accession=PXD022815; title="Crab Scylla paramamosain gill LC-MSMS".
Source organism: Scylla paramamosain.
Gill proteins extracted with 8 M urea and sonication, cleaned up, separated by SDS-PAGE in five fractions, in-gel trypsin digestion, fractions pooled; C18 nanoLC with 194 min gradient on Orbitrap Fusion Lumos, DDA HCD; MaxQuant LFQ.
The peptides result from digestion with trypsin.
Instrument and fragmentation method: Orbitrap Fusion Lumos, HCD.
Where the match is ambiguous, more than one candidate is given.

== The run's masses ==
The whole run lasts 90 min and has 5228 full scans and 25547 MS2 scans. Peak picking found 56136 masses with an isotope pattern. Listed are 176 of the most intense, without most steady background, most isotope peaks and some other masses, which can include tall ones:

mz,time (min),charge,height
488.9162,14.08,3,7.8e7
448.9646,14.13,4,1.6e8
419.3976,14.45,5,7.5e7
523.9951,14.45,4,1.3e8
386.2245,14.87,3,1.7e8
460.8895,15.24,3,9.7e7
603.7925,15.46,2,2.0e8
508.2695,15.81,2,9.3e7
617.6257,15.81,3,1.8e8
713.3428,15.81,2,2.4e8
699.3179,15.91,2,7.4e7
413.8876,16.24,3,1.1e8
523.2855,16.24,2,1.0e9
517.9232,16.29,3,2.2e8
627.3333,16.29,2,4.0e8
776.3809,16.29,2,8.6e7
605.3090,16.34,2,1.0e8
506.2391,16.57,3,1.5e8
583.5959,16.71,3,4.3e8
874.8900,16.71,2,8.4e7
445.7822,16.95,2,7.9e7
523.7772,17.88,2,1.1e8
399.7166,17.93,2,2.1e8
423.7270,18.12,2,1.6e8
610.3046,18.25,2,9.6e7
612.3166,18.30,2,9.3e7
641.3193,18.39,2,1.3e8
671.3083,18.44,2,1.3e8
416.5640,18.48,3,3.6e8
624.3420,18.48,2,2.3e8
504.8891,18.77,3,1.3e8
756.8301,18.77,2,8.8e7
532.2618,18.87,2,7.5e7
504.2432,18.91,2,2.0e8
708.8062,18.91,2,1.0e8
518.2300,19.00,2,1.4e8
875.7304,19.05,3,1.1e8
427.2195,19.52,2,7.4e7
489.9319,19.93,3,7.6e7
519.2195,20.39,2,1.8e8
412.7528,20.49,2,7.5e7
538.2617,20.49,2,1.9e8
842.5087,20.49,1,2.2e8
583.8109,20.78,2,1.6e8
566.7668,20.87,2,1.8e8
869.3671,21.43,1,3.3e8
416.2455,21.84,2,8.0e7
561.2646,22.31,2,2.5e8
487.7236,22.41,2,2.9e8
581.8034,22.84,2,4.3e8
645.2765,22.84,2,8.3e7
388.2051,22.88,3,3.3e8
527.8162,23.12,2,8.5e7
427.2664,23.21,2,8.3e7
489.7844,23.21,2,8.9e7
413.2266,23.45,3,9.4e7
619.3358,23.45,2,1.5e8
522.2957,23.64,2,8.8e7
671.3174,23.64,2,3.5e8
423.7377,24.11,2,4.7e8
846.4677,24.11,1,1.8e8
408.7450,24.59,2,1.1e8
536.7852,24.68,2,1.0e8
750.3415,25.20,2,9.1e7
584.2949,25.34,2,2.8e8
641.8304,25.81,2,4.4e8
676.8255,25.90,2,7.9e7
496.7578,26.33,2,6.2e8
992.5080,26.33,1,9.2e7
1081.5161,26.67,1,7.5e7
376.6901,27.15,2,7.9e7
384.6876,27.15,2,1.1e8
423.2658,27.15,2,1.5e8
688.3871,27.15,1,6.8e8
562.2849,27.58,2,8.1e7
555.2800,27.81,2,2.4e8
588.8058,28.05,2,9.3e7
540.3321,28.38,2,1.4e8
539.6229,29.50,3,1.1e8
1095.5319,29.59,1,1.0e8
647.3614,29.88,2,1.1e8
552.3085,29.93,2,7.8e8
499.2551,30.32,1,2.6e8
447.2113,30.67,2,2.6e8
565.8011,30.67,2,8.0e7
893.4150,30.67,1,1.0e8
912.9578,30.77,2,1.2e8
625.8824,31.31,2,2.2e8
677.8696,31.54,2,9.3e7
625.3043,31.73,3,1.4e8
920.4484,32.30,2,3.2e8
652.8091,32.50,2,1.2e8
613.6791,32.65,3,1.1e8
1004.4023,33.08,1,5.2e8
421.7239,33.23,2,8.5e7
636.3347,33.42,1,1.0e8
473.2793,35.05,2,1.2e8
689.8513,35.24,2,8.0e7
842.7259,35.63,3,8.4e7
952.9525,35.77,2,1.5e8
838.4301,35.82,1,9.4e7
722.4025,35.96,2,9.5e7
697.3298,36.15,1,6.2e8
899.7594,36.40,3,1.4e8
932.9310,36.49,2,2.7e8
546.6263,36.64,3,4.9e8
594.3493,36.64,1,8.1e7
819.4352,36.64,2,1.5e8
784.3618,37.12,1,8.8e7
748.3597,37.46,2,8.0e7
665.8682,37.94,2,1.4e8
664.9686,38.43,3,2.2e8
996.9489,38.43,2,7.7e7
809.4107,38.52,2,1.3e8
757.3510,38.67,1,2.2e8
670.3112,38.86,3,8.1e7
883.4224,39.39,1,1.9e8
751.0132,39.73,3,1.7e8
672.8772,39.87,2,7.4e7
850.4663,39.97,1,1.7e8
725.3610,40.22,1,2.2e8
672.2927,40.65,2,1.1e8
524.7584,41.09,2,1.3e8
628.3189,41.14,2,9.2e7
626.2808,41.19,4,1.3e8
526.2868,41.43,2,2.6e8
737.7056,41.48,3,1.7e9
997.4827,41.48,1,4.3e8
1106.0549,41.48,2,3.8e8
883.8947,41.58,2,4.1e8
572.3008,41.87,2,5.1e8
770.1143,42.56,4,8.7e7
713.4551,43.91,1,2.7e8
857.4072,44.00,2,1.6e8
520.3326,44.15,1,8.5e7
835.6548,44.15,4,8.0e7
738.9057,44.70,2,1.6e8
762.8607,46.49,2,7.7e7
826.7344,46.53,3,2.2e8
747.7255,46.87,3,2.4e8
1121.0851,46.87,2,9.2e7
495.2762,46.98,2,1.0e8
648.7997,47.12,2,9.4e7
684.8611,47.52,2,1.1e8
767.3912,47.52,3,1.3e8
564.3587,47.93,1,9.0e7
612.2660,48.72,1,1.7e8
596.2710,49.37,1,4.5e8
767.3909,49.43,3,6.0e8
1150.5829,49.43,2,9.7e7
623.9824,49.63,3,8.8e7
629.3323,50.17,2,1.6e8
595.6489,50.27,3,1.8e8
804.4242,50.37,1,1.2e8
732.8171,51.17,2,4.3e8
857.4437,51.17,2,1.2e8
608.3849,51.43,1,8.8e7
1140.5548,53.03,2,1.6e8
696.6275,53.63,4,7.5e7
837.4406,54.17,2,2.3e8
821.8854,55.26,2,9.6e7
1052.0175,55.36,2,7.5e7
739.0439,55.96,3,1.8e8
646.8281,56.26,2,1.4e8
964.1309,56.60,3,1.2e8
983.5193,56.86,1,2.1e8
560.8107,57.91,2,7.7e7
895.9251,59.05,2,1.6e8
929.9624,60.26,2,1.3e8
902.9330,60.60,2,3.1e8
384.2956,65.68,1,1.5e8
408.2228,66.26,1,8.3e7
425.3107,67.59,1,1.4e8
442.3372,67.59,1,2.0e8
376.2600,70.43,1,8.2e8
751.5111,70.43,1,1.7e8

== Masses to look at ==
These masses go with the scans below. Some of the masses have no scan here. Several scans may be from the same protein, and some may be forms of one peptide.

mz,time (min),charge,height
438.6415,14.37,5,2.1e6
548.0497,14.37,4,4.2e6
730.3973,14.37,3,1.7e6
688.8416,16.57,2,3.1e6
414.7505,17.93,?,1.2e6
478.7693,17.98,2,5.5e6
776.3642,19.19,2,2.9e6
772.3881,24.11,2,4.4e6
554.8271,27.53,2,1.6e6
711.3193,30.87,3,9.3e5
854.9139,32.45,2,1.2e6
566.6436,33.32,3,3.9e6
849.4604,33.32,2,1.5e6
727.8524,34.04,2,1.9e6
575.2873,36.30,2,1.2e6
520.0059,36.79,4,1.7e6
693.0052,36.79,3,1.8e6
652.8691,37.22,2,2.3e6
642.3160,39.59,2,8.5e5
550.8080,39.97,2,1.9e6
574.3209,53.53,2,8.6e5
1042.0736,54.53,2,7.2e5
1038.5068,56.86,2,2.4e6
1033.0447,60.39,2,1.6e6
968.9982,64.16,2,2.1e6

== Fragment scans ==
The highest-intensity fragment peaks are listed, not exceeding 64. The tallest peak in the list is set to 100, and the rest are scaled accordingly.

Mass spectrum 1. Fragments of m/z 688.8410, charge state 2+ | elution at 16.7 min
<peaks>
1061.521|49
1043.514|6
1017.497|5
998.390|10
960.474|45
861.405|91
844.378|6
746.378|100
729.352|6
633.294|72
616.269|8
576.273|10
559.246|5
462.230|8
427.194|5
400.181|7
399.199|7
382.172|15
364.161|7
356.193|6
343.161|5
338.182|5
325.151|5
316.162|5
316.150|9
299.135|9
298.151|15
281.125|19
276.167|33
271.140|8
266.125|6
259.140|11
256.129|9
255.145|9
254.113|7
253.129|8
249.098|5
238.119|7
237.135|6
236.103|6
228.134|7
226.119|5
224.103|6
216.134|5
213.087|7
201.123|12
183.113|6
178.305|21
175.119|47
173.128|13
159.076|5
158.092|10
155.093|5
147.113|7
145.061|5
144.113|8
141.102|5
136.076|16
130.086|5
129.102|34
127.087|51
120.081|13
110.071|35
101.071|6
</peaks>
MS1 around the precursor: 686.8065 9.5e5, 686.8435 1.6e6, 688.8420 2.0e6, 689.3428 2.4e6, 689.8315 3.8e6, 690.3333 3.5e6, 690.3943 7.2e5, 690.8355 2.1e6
Sequences that fit:
1. GSK[Carbamyl]TVDIGNGETR (confidence 85%)
What each peak is:
m/z 145.06: b2
m/z 158.09: y1-NH3
m/z 173.13: int TV-CO
m/z 175.12: y1
m/z 183.11: int TV-H2O
m/z 201.12: int TV
m/z 259.14: y2-NH3
m/z 276.17: y2
m/z 298.15: b3-H2O
m/z 299.14: b3-NH3
m/z 316.15: int TVD
m/z 316.16: b3
m/z 399.20: b4-H2O
m/z 400.18: b4-NH3
m/z 462.23: y4
m/z 559.25: y5-NH3
m/z 576.27: y5
m/z 616.27: y6-NH3
m/z 633.29: y6
m/z 729.35: y7-NH3
m/z 746.38: y7
m/z 844.38: y8-NH3
m/z 861.41: y8
m/z 960.47: y9
m/z 1043.51: y10-H2O
m/z 1061.52: y10

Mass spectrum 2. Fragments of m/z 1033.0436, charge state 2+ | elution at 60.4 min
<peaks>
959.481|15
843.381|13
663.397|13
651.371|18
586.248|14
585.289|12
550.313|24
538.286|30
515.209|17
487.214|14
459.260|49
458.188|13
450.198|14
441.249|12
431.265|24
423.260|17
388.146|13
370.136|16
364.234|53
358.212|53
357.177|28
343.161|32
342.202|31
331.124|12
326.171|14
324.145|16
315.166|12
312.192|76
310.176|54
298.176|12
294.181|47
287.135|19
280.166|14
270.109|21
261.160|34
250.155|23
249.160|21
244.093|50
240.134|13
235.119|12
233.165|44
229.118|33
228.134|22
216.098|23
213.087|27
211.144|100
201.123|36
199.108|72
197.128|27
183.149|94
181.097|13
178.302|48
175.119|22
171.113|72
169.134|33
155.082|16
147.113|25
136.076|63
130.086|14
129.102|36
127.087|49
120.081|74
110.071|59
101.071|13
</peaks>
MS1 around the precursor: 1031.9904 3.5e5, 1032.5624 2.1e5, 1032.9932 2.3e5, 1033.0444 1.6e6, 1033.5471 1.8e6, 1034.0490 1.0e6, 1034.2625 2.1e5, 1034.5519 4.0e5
Sequences that fit:
1. TPIFLGSAGDVQDIIDLYK (confidence 99%)
What each peak is:
m/z 101.07: immonium Q
m/z 120.08: immonium F
m/z 129.10: y1-H2O
m/z 130.09: y1-NH3
m/z 136.08: immonium Y
m/z 147.11: y1
m/z 171.11: a2
m/z 181.10: b2-H2O
m/z 199.11: b2
m/z 216.10: int GSA
m/z 244.09: int AGD
m/z 294.18: b3-H2O
m/z 310.18: y2
m/z 312.19: b3
m/z 331.12: int SAGD
m/z 342.20: int DII
m/z 343.16: int DVQ
m/z 357.18: int QDI
m/z 358.21: int PIF
m/z 423.26: y3
m/z 431.27: a4
m/z 441.25: b4-H2O
m/z 458.19: int DVQD
m/z 459.26: b4
m/z 538.29: y4
m/z 651.37: y5
m/z 959.48: b10

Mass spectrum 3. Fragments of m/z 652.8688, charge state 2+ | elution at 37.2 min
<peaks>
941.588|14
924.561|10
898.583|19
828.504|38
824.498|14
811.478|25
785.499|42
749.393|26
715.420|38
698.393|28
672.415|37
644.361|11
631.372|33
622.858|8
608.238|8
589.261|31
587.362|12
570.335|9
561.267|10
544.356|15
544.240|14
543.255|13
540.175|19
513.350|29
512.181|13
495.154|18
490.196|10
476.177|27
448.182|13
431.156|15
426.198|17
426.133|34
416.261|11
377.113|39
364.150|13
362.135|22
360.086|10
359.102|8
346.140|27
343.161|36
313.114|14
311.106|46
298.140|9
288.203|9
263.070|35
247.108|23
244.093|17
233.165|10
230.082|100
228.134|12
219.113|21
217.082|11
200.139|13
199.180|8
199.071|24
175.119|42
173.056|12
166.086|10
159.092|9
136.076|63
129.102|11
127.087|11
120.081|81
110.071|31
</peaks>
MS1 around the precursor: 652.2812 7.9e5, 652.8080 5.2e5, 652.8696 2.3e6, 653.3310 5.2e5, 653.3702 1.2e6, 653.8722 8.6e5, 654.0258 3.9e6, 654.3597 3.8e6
Sequences that fit:
1. ESFLIQK[Carbamyl]QLR (confidence 90%)
What each peak is:
m/z 120.08: immonium F
m/z 175.12: y1
m/z 199.07: b2-H2O
m/z 217.08: b2
m/z 288.20: y2
m/z 346.14: b3-H2O
m/z 364.15: b3
m/z 416.26: y3
m/z 570.34: y4-NH3
m/z 587.36: y4
m/z 644.36: p-NH3^2+
m/z 698.39: y5-NH3
m/z 715.42: y5
m/z 811.48: y6-NH3
m/z 828.50: y6
m/z 924.56: y7-NH3
m/z 941.59: y7

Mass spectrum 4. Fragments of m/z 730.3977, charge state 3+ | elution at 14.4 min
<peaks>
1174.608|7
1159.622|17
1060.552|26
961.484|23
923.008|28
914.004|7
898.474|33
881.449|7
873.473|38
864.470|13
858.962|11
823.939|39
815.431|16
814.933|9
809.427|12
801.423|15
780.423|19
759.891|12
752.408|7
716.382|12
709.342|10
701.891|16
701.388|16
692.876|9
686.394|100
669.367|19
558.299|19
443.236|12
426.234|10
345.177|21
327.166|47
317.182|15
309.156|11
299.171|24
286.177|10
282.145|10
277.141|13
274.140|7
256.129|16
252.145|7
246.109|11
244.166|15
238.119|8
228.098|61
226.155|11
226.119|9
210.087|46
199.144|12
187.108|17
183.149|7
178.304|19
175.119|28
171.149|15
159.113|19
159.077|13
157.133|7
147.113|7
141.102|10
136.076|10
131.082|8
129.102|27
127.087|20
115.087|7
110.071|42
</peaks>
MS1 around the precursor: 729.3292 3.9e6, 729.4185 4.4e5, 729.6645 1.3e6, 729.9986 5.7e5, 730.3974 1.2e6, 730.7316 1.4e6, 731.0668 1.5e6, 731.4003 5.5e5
Sequences that fit:
1. ASSVVVSGTPIHRPN[Deamidated]GQTRPK (confidence 99%)
What each peak is:
m/z 110.07: immonium H
m/z 129.10: y1-H2O
m/z 131.08: a2
m/z 147.11: y1
m/z 159.08: b2
m/z 159.11: int SV-CO
m/z 171.15: int VV-CO
m/z 187.11: int SV
m/z 199.14: int VV
m/z 226.16: y2-H2O
m/z 228.10: b3-H2O
m/z 238.12: int GTP-H2O
m/z 244.17: y2
m/z 246.11: b3
m/z 256.13: int GTP
m/z 274.14: int SSV
m/z 286.18: int SVV
m/z 317.18: a4
m/z 327.17: b4-H2O
m/z 345.18: b4
m/z 426.23: b5-H2O
m/z 443.24: int GQTR
m/z 686.39: y6
m/z 692.88: y12-NH3^2+
m/z 701.39: y12^2+
m/z 701.89: y12^2+ 13C
m/z 716.38: int PIHRPN[Deamidated]
m/z 780.42: y14^2+
m/z 801.42: y7
m/z 814.93: y15-H2O^2+
m/z 815.43: y15-NH3^2+
m/z 823.94: y15^2+
m/z 864.47: y16-H2O^2+
m/z 873.47: y16^2+
m/z 881.45: y8-NH3
m/z 898.47: y8
m/z 914.00: y17-H2O^2+
m/z 923.01: y17^2+
m/z 1174.61: y10-NH3

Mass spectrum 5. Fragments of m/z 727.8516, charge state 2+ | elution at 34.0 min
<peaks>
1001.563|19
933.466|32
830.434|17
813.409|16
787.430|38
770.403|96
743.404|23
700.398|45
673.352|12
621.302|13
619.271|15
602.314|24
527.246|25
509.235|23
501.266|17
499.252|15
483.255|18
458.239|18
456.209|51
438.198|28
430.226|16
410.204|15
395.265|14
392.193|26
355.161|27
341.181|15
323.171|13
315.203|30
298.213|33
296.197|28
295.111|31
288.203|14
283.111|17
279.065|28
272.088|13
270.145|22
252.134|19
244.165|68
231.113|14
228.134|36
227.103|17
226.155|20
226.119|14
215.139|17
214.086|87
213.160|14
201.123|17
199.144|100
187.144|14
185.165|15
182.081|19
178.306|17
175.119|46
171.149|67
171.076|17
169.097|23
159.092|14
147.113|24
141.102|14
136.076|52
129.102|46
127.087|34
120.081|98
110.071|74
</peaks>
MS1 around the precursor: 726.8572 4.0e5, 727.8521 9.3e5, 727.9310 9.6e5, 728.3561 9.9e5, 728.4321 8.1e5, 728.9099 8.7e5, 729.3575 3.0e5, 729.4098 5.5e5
Sequences that fit:
1. GGIFM[Oxidation]YPATADAPK (confidence 99%)
What each peak is:
m/z 120.08: immonium F
m/z 129.10: y1-H2O
m/z 136.08: immonium Y
m/z 147.11: y1
m/z 226.16: y2-H2O
m/z 228.13: b3
m/z 244.17: y2
m/z 252.13: int PAT-H2O
m/z 270.15: int PAT
m/z 315.20: y3
m/z 341.18: int PATA
m/z 355.16: int ADAP
m/z 430.23: y4
m/z 456.21: int PATAD
m/z 458.24: b5-CH4SO
m/z 483.26: y5-H2O
m/z 501.27: y5
m/z 527.25: int PATADA
m/z 602.31: y6
m/z 621.30: b6-CH4SO
m/z 673.35: y7
m/z 770.40: y8
m/z 933.47: y9

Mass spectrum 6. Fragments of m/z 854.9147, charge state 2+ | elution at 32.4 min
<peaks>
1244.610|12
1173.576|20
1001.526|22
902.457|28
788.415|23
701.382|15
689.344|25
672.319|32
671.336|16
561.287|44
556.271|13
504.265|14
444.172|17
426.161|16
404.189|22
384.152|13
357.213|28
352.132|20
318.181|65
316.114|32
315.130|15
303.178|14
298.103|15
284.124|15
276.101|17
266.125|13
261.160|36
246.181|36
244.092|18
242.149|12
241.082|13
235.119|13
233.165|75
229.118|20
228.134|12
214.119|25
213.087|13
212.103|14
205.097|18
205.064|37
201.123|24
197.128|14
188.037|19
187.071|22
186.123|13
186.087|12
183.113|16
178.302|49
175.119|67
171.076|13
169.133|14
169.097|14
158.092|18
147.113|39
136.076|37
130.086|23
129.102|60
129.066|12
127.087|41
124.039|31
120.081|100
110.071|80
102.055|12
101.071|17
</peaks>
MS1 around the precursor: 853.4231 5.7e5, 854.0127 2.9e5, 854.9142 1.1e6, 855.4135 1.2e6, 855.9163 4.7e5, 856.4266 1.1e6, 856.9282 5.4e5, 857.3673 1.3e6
Sequences that fit:
1. LFGM[Oxidation]AGDVNVQGEEVK (confidence 99%)
What each peak is:
m/z 101.07: immonium Q
m/z 102.06: immonium E
m/z 120.08: immonium F
m/z 129.10: y1-H2O
m/z 130.09: y1-NH3
m/z 147.11: y1
m/z 233.17: a2
m/z 244.09: int AGD
m/z 246.18: y2
m/z 261.16: b2
m/z 276.10: int GM[Oxidation]A
m/z 298.10: int GEE-H2O
m/z 315.13: int QGE
m/z 316.11: int GEE
m/z 318.18: b3
m/z 352.13: int FGM[Oxidation]
m/z 357.21: y3-H2O
m/z 444.17: int QGEE
m/z 504.27: y4
m/z 561.29: y5
m/z 671.34: y6-H2O
m/z 672.32: y6-NH3
m/z 689.34: y6
m/z 788.42: y7
m/z 902.46: y8
m/z 1001.53: y9
m/z 1173.58: y11
m/z 1244.61: y12

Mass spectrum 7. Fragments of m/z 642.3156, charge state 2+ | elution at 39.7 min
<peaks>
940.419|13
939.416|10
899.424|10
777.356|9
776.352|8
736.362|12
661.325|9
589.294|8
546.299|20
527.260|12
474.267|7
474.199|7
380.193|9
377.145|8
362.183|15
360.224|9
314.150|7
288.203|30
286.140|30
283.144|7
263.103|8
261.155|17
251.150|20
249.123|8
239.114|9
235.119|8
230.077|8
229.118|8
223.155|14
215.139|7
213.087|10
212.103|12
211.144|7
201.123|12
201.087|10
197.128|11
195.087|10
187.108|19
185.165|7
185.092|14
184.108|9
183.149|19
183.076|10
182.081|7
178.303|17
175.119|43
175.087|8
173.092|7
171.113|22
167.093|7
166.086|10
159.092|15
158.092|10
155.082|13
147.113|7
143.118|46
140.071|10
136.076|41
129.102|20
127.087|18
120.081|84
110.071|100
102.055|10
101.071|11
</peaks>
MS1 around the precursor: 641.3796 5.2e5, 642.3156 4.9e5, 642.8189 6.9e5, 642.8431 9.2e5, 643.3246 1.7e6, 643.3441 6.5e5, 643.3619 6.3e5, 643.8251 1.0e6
Sequences that fit:
1. GIDVYFDNVGGK (confidence 99%)
What each peak is:
m/z 120.08: immonium F
m/z 129.10: y1-H2O
m/z 136.08: immonium Y
m/z 143.12: a2
m/z 147.11: y1
m/z 171.11: b2
m/z 187.11: y2-NH3
m/z 261.16: y3
m/z 286.14: b3
m/z 360.22: y4
m/z 377.15: int FDN
m/z 474.27: y5
m/z 589.29: y6
m/z 736.36: y7
m/z 899.42: y8

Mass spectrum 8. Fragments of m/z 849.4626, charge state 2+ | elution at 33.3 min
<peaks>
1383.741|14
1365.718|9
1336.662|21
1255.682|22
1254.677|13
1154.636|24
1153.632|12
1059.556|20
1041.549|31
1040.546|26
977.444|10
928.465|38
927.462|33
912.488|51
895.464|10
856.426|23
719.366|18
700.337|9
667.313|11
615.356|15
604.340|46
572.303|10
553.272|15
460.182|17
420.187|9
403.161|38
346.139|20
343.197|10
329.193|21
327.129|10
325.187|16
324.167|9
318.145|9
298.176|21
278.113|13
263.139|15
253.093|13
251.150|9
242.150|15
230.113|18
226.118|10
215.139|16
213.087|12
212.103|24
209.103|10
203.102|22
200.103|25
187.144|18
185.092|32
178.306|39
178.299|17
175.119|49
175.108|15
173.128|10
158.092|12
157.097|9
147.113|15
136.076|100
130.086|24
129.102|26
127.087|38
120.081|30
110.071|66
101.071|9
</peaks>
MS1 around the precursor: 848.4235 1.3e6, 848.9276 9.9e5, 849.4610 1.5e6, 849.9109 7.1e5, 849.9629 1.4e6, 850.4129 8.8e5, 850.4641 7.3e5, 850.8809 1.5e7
Sequences that fit:
1. TTIQTLLAHDQSTLR (confidence 99%)
What each peak is:
m/z 101.07: immonium Q
m/z 110.07: immonium H
m/z 158.09: y1-NH3
m/z 175.11: a2
m/z 175.12: y1
m/z 185.09: b2-H2O
m/z 203.10: b2
m/z 298.18: b3-H2O
m/z 325.19: int TIQ-H2O
m/z 343.20: int TIQ
m/z 604.34: y5
m/z 719.37: y6
m/z 856.43: y7
m/z 927.46: y8
m/z 928.47: y8 13C
m/z 1040.55: y9
m/z 1041.55: y9 13C
m/z 1153.63: y10
m/z 1254.68: y11
m/z 1365.72: y12-NH3

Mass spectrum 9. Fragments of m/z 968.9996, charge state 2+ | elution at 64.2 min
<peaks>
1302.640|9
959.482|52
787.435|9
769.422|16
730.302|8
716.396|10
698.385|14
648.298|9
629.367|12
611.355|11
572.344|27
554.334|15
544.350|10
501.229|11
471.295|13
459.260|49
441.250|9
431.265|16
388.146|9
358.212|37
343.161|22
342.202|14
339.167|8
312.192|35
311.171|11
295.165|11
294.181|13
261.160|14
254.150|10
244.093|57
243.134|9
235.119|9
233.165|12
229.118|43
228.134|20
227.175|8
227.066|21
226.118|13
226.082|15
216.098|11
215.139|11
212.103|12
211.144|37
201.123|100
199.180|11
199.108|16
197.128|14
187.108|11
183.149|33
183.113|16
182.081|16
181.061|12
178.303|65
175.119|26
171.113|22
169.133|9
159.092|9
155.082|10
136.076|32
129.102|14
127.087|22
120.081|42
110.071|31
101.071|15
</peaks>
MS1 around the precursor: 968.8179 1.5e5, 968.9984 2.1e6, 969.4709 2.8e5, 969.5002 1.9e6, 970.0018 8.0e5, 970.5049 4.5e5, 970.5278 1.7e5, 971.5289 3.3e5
Against scan 2, the neutral mass is about 128.09 Da lighter. Shared peaks include scan 2's b2, b3, b4 and b10. Shifted by that mass: scan 2's y3 to 295.17 (y2 here).
Sequences that fit:
1. TPIFLGSAGDVQDIIDLY (confidence 99%)
What each peak is:
m/z 101.07: immonium Q
m/z 120.08: immonium F
m/z 136.08: immonium Y
m/z 171.11: a2
m/z 182.08: y1
m/z 199.11: b2
m/z 216.10: int GSA
m/z 244.09: int AGD
m/z 294.18: b3-H2O
m/z 295.17: y2
m/z 312.19: b3
m/z 342.20: int DII
m/z 343.16: int DVQ
m/z 358.21: int PIF
m/z 431.27: a4
m/z 441.25: b4-H2O
m/z 459.26: b4
m/z 471.30: int PIFL
m/z 544.35: a5
m/z 554.33: b5-H2O
m/z 572.34: b5
m/z 611.36: b6-H2O
m/z 629.37: b6
m/z 698.39: b7-H2O
m/z 716.40: b7
m/z 769.42: b8-H2O
m/z 787.44: b8
m/z 959.48: b10

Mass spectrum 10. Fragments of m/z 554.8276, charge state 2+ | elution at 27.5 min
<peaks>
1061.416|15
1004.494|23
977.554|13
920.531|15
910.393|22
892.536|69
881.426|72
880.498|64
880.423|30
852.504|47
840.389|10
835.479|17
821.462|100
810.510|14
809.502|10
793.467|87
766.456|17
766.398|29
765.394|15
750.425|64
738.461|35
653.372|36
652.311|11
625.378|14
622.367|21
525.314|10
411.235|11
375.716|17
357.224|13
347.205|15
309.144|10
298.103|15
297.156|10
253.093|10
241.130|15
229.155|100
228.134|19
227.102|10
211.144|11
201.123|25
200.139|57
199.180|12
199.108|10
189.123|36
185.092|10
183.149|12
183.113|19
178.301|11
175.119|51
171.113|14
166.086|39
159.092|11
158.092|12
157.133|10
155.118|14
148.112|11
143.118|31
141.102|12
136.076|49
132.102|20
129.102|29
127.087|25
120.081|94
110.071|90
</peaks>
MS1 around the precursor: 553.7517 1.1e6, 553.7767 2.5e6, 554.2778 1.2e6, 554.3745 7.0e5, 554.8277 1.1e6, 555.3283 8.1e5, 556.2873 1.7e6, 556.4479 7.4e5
Sequences that fit:
1. LSRPAQLNPL (confidence 99%)
What each peak is:
m/z 132.10: y1
m/z 183.11: b2-H2O
m/z 201.12: b2
m/z 211.14: y2-H2O
m/z 229.16: y2
m/z 357.22: b3
m/z 525.31: b5
m/z 625.38: a6
m/z 653.37: b6
m/z 738.46: a7
m/z 766.46: b7
m/z 852.50: a8
m/z 880.50: b8
m/z 977.55: b9

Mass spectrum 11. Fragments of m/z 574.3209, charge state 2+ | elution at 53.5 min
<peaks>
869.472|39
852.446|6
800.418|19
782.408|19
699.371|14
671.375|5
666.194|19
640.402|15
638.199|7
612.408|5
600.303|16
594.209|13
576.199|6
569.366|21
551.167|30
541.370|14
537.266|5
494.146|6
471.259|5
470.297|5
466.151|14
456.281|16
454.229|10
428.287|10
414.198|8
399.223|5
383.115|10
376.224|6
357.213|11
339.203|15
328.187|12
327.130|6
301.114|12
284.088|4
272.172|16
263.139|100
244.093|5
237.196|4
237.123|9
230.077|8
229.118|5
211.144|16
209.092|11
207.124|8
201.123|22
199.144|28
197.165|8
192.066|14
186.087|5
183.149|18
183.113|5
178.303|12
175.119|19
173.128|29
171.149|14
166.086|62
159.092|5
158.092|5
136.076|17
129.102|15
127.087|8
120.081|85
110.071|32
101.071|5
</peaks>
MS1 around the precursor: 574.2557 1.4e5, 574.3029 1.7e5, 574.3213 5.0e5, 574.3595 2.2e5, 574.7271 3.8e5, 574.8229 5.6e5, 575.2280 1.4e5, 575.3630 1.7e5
Sequences that fit:
1. KLDVLANDLF (confidence 99%)
What each peak is:
m/z 120.08: immonium F
m/z 166.09: y1
m/z 301.11: int AND
m/z 328.19: int LDV
m/z 339.20: b3-H2O
m/z 357.21: b3
m/z 399.22: int DVLA
m/z 414.20: int LAND
m/z 428.29: a4
m/z 456.28: b4
m/z 541.37: a5
m/z 569.37: b5
m/z 612.41: a6
m/z 640.40: b6
m/z 852.45: b8-NH3
m/z 869.47: b8

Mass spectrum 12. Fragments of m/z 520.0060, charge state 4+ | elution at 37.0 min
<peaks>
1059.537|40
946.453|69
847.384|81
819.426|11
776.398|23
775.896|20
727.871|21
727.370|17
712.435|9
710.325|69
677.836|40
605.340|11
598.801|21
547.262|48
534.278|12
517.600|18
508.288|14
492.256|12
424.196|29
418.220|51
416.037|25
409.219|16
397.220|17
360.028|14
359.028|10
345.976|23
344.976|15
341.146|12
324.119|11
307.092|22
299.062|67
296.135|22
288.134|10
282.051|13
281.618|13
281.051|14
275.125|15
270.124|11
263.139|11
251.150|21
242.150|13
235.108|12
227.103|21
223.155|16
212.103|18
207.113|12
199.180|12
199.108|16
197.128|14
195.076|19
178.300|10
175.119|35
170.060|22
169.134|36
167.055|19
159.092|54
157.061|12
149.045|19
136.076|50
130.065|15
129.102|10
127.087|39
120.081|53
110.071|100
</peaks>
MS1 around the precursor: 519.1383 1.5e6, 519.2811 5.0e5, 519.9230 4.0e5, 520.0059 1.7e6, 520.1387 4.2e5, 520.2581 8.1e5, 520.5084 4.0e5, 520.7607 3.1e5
Sequences that fit:
1. NPEWPVGTHLVHYEGWR (confidence 99%)
What each peak is:
m/z 110.07: immonium H
m/z 136.08: immonium Y
m/z 159.09: immonium W
m/z 169.13: int PV-CO
m/z 175.12: y1
m/z 195.08: b2-NH3
m/z 197.13: int PV
m/z 199.11: int PE-CO
m/z 212.10: b2
m/z 223.16: int HL-CO
m/z 227.10: int PE
m/z 251.15: int HL
m/z 296.14: int GTH
m/z 324.12: b3-NH3
m/z 341.15: b3
m/z 409.22: int GTHL
m/z 418.22: y3
m/z 424.20: y6^2+
m/z 492.26: int PVGTH
m/z 517.60: y13^3+
m/z 547.26: y4
m/z 598.80: y9^2+
m/z 605.34: int PVGTHL
m/z 677.84: y11^2+
m/z 710.33: y5
m/z 727.37: y12^2+
m/z 727.87: y12^2+ 13C
m/z 775.90: y13^2+
m/z 776.40: y13^2+ 13C
m/z 847.38: y6
m/z 946.45: y7
m/z 1059.54: y8

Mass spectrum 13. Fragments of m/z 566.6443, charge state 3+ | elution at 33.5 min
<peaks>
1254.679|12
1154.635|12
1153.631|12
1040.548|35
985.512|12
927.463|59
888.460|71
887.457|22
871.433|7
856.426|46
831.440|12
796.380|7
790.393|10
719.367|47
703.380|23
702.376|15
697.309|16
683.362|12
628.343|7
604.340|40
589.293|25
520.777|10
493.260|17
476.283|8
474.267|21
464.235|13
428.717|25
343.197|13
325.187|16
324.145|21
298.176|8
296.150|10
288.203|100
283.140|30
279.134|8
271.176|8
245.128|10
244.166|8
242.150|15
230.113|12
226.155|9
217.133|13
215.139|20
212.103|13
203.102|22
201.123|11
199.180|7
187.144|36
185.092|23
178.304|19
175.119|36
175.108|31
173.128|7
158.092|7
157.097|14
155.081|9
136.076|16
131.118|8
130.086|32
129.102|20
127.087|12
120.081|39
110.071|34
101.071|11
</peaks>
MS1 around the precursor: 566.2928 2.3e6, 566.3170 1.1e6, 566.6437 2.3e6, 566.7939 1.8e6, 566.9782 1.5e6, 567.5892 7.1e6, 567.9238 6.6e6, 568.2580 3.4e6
The same neutral mass as scan 8, at another charge and at about the same time. The peaks in common include scan 8's y1, y5, y6, y7, y8, y9, y10 and y11.
Sequences that fit:
1. TTIQTLLAHDQSTLR (confidence 99%)
What each peak is:
m/z 101.07: immonium Q
m/z 110.07: immonium H
m/z 158.09: y1-NH3
m/z 175.11: a2
m/z 175.12: y1
m/z 185.09: b2-H2O
m/z 187.14: int TI-CO
m/z 203.10: b2
m/z 212.10: int QT-H2O
m/z 215.14: int TI
m/z 230.11: int QT
m/z 242.15: int IQ
m/z 271.18: y2-NH3
m/z 288.20: y2
m/z 298.18: b3-H2O
m/z 325.19: int TIQ-H2O
m/z 343.20: int TIQ
m/z 428.72: y7^2+
m/z 464.24: y8^2+
m/z 476.28: y4
m/z 520.78: y9^2+
m/z 604.34: y5
m/z 683.36: y12-NH3^2+
m/z 719.37: y6
m/z 856.43: y7
m/z 927.46: y8
m/z 1040.55: y9
m/z 1153.63: y10
m/z 1154.64: y10 13C
m/z 1254.68: y11

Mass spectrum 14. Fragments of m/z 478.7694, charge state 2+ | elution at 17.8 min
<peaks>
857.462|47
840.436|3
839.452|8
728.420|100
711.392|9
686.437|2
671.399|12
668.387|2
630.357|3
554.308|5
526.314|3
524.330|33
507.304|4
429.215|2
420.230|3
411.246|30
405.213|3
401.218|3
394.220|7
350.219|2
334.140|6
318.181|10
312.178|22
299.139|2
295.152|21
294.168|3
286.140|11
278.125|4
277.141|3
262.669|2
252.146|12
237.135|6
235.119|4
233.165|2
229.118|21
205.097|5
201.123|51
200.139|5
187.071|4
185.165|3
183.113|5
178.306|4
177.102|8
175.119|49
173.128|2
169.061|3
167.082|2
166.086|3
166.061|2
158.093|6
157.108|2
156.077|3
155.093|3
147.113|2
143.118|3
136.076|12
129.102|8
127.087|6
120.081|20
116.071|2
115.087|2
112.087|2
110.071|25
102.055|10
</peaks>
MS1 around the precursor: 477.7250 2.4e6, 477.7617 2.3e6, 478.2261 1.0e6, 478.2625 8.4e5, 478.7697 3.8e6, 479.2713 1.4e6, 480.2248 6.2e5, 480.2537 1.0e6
Sequences that fit:
1. VEGFLVHR (confidence 99%)
What each peak is:
m/z 102.06: immonium E
m/z 110.07: immonium H
m/z 112.09: immonium R-NH3
m/z 120.08: immonium F
m/z 157.11: y1-H2O
m/z 158.09: y1-NH3
m/z 169.06: int EG-H2O
m/z 175.12: y1
m/z 177.10: int GF-CO
m/z 187.07: int EG
m/z 201.12: a2
m/z 205.10: int GF
m/z 229.12: b2
m/z 237.14: int VH
m/z 262.67: y4^2+
m/z 286.14: b3
m/z 294.17: y2-H2O
m/z 295.15: y2-NH3
m/z 312.18: y2
m/z 318.18: int GFL
m/z 334.14: int EGF
m/z 350.22: int LVH
m/z 394.22: y3-NH3
m/z 411.25: y3
m/z 420.23: y7-H2O^2+
m/z 507.30: y4-NH3
m/z 524.33: y4
m/z 671.40: y5
m/z 711.39: y6-NH3
m/z 728.42: y6
m/z 839.45: y7-H2O
m/z 840.44: y7-NH3
m/z 857.46: y7

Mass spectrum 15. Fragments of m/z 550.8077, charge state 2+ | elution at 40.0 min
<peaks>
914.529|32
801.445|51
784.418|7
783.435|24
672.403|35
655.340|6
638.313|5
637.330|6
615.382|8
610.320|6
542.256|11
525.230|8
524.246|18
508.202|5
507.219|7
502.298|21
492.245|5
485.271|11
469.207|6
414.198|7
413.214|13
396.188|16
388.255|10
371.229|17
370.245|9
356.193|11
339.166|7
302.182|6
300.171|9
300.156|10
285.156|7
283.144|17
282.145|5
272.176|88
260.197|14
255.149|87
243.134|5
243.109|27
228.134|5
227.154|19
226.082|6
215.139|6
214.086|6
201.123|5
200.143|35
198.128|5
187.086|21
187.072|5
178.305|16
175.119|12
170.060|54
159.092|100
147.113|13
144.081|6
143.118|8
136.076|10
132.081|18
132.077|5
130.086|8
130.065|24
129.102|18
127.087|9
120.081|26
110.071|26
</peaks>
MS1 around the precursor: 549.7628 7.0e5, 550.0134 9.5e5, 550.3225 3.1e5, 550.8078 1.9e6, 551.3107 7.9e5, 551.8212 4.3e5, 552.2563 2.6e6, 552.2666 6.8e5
Sequences that fit:
1. WLEGLNQLK (confidence 99%)
What each peak is:
m/z 129.10: y1-H2O
m/z 130.09: y1-NH3
m/z 147.11: y1
m/z 159.09: immonium W
m/z 187.07: int EG
m/z 215.14: int LE-CO
m/z 228.13: int LN
m/z 243.11: int NQ
m/z 243.13: int LE
m/z 260.20: y2
m/z 272.18: a2
m/z 282.15: int LEG-H2O
m/z 285.16: int GLN
m/z 300.16: int LEG
m/z 300.17: b2
m/z 356.19: int LNQ
m/z 370.25: y3-H2O
m/z 371.23: y3-NH3
m/z 388.26: y3
m/z 413.21: int GLNQ
m/z 414.20: int EGLN
m/z 485.27: y4-NH3
m/z 502.30: y4
m/z 615.38: y5
m/z 672.40: y6
m/z 783.44: y7-H2O
m/z 784.42: y7-NH3
m/z 801.45: y7
m/z 914.53: y8

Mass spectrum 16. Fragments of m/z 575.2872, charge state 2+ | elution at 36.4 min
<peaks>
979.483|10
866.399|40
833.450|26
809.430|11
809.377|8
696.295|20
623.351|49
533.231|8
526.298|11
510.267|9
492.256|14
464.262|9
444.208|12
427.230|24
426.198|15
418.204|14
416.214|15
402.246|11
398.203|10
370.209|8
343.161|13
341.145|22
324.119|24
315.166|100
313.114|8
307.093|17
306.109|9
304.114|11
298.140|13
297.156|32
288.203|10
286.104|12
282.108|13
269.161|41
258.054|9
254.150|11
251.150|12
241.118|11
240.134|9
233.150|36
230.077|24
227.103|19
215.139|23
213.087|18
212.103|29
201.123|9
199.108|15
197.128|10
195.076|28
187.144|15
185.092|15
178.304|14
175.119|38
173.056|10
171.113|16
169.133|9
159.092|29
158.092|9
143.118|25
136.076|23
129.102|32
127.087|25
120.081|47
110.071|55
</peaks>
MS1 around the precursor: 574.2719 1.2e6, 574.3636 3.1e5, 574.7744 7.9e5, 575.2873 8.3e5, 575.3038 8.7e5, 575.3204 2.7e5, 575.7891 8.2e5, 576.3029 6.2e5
Sequences that fit:
1. NPEWPVGTHL (confidence 99%)
What each peak is:
m/z 110.07: immonium H
m/z 159.09: immonium W
m/z 195.08: b2-NH3
m/z 212.10: b2
m/z 251.15: y2-H2O
m/z 254.15: int PVG
m/z 269.16: y2
m/z 324.12: b3-NH3
m/z 341.15: b3
m/z 370.21: y3
m/z 427.23: y4
m/z 492.26: int PVGTH
m/z 526.30: y5
m/z 623.35: y6
m/z 809.43: y7

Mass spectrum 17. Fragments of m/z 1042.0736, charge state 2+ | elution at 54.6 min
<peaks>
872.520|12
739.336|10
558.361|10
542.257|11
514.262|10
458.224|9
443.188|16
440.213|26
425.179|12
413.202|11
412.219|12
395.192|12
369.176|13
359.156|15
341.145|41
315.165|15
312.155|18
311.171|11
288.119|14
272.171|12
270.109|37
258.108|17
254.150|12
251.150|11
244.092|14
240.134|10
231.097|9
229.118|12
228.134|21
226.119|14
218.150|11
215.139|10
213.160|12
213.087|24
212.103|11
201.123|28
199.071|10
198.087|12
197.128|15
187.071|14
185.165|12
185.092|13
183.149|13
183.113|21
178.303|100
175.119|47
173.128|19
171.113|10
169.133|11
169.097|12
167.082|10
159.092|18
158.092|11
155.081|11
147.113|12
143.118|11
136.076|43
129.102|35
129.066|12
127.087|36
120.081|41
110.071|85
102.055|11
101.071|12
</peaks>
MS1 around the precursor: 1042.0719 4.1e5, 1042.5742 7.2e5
Sequences that fit:
1. AGETVLVN[Deamidated]GAAGAVGSAVVQIAK (confidence 70%)
What each peak is:
m/z 101.07: a2
m/z 102.06: immonium E
m/z 129.07: b2
m/z 129.10: y1-H2O
m/z 147.11: y1
m/z 201.12: y2-NH3
m/z 218.15: y2
m/z 258.11: b3
m/z 341.15: b4-H2O
m/z 359.16: b4
m/z 440.21: b5-H2O
m/z 458.22: b5
m/z 558.36: y5
m/z 872.52: y9

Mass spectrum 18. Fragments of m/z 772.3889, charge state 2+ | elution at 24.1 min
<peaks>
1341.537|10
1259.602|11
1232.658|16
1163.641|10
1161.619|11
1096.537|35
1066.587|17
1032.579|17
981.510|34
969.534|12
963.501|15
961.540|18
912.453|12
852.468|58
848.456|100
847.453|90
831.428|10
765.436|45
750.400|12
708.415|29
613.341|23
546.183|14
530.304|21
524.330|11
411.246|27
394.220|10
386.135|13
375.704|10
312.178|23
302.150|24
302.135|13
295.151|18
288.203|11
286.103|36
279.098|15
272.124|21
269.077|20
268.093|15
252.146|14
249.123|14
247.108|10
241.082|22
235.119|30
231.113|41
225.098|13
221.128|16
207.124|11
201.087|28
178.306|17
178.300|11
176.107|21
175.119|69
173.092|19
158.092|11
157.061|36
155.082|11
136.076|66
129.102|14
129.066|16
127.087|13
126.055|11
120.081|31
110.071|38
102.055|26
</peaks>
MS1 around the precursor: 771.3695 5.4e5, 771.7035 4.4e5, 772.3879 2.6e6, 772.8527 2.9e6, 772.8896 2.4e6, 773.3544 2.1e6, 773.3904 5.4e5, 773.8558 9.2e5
Sequences that fit:
1. FTAEALPHM[Oxidation]ANLGR (confidence 60%)
What each peak is:
m/z 102.06: immonium E
m/z 110.07: immonium H
m/z 120.08: immonium F
m/z 158.09: y1-NH3
m/z 175.12: y1
m/z 221.13: a2
m/z 231.11: b2-H2O
m/z 249.12: b2
m/z 302.15: b3-H2O
m/z 530.30: y5
m/z 613.34: y6-CH4SO
m/z 750.40: y7-CH4SO
m/z 847.45: y8-CH4SO

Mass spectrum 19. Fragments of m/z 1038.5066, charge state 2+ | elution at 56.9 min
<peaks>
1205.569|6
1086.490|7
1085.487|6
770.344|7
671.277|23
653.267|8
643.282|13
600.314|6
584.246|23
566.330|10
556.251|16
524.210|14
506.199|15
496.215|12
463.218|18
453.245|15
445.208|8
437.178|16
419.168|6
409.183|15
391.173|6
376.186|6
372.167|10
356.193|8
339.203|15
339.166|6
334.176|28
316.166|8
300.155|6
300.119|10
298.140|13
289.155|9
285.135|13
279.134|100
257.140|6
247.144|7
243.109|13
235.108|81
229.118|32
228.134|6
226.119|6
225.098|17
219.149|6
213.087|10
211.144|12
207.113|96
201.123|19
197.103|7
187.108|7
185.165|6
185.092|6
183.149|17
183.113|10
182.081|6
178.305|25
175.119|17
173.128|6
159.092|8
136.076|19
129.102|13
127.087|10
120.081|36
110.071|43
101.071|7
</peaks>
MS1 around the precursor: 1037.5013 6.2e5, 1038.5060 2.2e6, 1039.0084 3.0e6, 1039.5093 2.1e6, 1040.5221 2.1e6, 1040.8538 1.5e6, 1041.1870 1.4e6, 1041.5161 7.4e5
Sequences that fit:
1. SFVEVSPDSHFPIQNLPY (confidence 70%)
What each peak is:
m/z 101.07: immonium Q
m/z 110.07: immonium H
m/z 120.08: immonium F
m/z 136.08: immonium Y
m/z 182.08: y1
m/z 183.15: int PI-CO
m/z 185.09: int SP
m/z 187.11: int VS
m/z 197.10: int SH-CO
m/z 201.12: int VE-CO
m/z 207.11: a2
m/z 211.14: int PI
m/z 213.09: int PD
m/z 219.15: int FV-CO
m/z 225.10: int SH
m/z 228.13: int NL
m/z 229.12: int VE
m/z 235.11: b2
m/z 243.11: int QN
m/z 247.14: int FV
m/z 257.14: int HF-CO
m/z 279.13: y2
m/z 285.14: int HF
m/z 300.12: int SPD
m/z 316.17: b3-H2O
m/z 334.18: b3
m/z 339.20: int PIQ
m/z 356.19: int IQN
m/z 372.17: int SHF
m/z 376.19: int FVE
m/z 437.18: int PDSH
m/z 445.21: b4-H2O
m/z 453.25: int PIQN
m/z 463.22: b4
m/z 566.33: int PIQNL
m/z 584.25: int PDSHF
m/z 1085.49: b10
m/z 1086.49: b10 13C

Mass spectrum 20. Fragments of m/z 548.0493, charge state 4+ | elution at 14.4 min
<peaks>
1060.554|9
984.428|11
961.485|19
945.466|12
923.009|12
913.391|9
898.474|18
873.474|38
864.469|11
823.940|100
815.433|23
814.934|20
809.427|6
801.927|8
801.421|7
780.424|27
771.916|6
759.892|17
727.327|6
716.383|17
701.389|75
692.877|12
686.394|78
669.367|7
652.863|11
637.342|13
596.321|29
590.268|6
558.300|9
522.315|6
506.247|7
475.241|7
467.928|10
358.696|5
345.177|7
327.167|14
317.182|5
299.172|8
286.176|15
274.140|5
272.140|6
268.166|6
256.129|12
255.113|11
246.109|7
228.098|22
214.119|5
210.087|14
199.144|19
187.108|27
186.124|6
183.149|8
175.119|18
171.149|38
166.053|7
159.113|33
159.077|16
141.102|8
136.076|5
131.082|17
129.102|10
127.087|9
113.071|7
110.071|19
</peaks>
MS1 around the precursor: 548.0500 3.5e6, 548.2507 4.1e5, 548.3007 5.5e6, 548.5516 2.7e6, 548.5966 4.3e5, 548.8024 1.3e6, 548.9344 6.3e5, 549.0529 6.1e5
Same neutral mass as scan 4, in a different charge state and at about the same time. Recurring here: that scan's y6, y7, y8, y12^2+, y14^2+, y15^2+, y16^2+ and y17^2+.
Sequences that fit:
1. ASSVVVSGTPIHRPN[Deamidated]GQTRPK (confidence 99%)
What each peak is:
m/z 110.07: immonium H
m/z 129.10: y1-H2O
m/z 131.08: a2
m/z 159.08: b2
m/z 159.11: int SV-CO
m/z 171.15: int VV-CO
m/z 187.11: int SV
m/z 199.14: int VV
m/z 228.10: b3-H2O
m/z 246.11: b3
m/z 256.13: int GTP
m/z 268.17: int SVV-H2O
m/z 274.14: int SSV
m/z 286.18: int SVV
m/z 317.18: a4
m/z 327.17: b4-H2O
m/z 345.18: b4
m/z 467.93: y12^3+
m/z 506.25: int HRPN[Deamidated]
m/z 596.32: y10^2+
m/z 652.86: y11^2+
m/z 686.39: y6
m/z 692.88: y12-NH3^2+
m/z 701.39: y12^2+
m/z 716.38: int PIHRPN[Deamidated]
m/z 780.42: y14^2+
m/z 801.42: y7
m/z 814.93: y15-H2O^2+
m/z 815.43: y15-NH3^2+
m/z 823.94: y15^2+
m/z 864.47: y16-H2O^2+
m/z 873.47: y16^2+
m/z 898.47: y8
m/z 923.01: y17^2+

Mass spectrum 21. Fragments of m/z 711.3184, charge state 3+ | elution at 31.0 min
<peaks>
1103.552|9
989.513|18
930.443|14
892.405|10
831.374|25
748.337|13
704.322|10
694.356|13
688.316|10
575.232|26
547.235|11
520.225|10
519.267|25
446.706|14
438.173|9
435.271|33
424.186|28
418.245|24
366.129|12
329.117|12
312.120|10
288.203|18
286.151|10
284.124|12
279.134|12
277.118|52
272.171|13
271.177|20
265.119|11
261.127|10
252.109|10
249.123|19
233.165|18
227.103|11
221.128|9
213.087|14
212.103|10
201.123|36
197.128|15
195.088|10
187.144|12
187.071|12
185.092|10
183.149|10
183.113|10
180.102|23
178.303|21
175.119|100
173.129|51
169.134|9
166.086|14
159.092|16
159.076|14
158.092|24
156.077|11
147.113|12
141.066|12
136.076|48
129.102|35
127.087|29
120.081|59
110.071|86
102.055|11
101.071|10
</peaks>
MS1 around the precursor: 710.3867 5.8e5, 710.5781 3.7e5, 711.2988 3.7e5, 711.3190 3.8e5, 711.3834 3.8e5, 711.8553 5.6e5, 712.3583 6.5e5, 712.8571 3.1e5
Sequences that fit:
1. DAHNHIFGM[Oxidation]VVM[Oxidation]NDWSAR (confidence 99%)
What each peak is:
m/z 110.07: immonium H
m/z 120.08: immonium F
m/z 158.09: y1-NH3
m/z 159.08: a2
m/z 159.09: immonium W
m/z 175.12: y1
m/z 187.07: b2
m/z 438.17: b4
m/z 446.71: b8^2+
m/z 519.27: y4
m/z 520.23: b9^2+
m/z 547.24: a5
m/z 575.23: b5
m/z 688.32: b6
m/z 748.34: y6
m/z 831.37: y7-CH4SO
m/z 892.41: b8
m/z 930.44: y8-CH4SO

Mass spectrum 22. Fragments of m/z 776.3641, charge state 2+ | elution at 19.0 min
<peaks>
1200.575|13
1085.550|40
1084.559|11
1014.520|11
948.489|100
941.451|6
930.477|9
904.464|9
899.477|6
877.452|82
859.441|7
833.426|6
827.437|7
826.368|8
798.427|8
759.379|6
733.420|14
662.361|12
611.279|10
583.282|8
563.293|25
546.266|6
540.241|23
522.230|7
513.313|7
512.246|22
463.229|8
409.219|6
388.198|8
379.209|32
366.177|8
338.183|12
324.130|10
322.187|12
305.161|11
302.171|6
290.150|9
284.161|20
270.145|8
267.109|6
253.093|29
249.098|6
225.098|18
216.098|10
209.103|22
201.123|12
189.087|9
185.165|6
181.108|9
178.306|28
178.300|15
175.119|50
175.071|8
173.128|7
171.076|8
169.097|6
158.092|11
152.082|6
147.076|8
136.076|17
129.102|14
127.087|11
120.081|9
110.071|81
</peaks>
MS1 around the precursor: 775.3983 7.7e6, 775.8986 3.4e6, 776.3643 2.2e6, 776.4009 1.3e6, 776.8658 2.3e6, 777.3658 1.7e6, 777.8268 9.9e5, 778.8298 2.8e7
Sequences that fit:
1. SSLDHATNVGTM[Oxidation]FR (confidence 99%)
What each peak is:
m/z 110.07: immonium H
m/z 120.08: immonium F
m/z 147.08: a2
m/z 158.09: y1-NH3
m/z 175.07: b2
m/z 175.12: y1
m/z 270.15: b3-H2O
m/z 305.16: y2-NH3
m/z 322.19: y2
m/z 324.13: int DHA
m/z 366.18: int LDH
m/z 512.25: a5
m/z 522.23: b5-H2O
m/z 540.24: b5
m/z 563.29: y5-CH4SO
m/z 583.28: a6
m/z 611.28: b6
m/z 662.36: y6-CH4SO
m/z 826.37: b8
m/z 877.45: y8-CH4SO
m/z 941.45: y8
m/z 948.49: y9-CH4SO
m/z 1085.55: y10-CH4SO
m/z 1200.58: y11-CH4SO

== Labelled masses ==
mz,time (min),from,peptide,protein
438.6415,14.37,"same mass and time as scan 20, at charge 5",ASSVVVSGTPIHRPN[Deamidated]GQTRPK,Fumarylacetoacetase (A0AAW0U9E2)
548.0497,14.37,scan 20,ASSVVVSGTPIHRPN[Deamidated]GQTRPK,Fumarylacetoacetase (A0AAW0U9E2)
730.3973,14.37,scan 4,ASSVVVSGTPIHRPN[Deamidated]GQTRPK,Fumarylacetoacetase (A0AAW0U9E2)
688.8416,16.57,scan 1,GSK[Carbamyl]TVDIGNGETR,Fumarylacetoacetase (A0AAW0U9E2)
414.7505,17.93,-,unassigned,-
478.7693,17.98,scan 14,VEGFLVHR,Prostaglandin reductase 1 (A0AAW0SNL2)
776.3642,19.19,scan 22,SSLDHATNVGTM[Oxidation]FR,Fumarylacetoacetase (A0AAW0U9E2)
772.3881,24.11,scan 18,FTAEALPHM[Oxidation]ANLGR (uncertain),"Prostaglandin reductase 1 (A0AAW0SNL2), if the peptide is right"
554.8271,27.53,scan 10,LSRPAQLNPL,PPAF-1
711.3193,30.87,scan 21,DAHNHIFGM[Oxidation]VVM[Oxidation]NDWSAR,Fumarylacetoacetase (A0AAW0U9E2)
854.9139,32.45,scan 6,LFGM[Oxidation]AGDVNVQGEEVK,FBP
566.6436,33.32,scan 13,TTIQTLLAHDQSTLR,Fumarylacetoacetase (A0AAW0U9E2)
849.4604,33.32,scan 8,TTIQTLLAHDQSTLR,Fumarylacetoacetase (A0AAW0U9E2)
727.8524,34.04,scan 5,GGIFM[Oxidation]YPATADAPK,FBP
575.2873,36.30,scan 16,NPEWPVGTHL,Prostaglandin reductase 1 (A0AAW0SNL2)
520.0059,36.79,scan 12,NPEWPVGTHLVHYEGWR,Prostaglandin reductase 1 (A0AAW0SNL2)
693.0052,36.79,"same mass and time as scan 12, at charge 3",NPEWPVGTHLVHYEGWR,Prostaglandin reductase 1 (A0AAW0SNL2)
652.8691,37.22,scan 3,ESFLIQK[Carbamyl]QLR,Prostaglandin reductase 1 (A0AAW0SNL2)
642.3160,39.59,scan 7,GIDVYFDNVGGK,Prostaglandin reductase 1 (A0AAW0SNL2)
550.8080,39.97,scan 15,WLEGLNQLK,Prostaglandin reductase 1 (A0AAW0SNL2)
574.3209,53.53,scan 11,KLDVLANDLF,FBP
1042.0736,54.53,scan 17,AGETVLVN[Deamidated]GAAGAVGSAVVQIAK (uncertain),"Prostaglandin reductase 1 (A0AAW0SNL2), if the peptide is right"
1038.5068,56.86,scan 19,SFVEVSPDSHFPIQNLPY (uncertain),"Fumarylacetoacetase (A0AAW0U9E2), if the peptide is right"
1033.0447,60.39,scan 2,TPIFLGSAGDVQDIIDLYK,FBP
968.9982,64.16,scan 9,TPIFLGSAGDVQDIIDLY,FBP

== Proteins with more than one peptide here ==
- Scans 1, 4, 8, 13, 20, 21 and 22: 5 peptides of Fumarylacetoacetase (O3P69_006193, A0AAW0U9E2). These scans cover residues 84-98, 130-143, 164-184, 221-238 and 370-382 of its 420 residues. Scan 19 may belong here too.
- Scans 2, 5, 6, 9 and 11: 5 peptides of Fructose-1,6-bisphosphatase isozyme 2 (FBP, A0A5B9RF27). These scans cover residues 59-84, 258-271 and 313-331 of its 335 residues.
- Scans 3, 7, 12, 14, 15 and 16: 6 peptides of Prostaglandin reductase 1 (O3P69_013575, A0AAW0SNL2). These scans cover residues 76-92, 214-225, 265-282 and 287-295 of its 336 residues. Scans 17 and 18 may belong here too.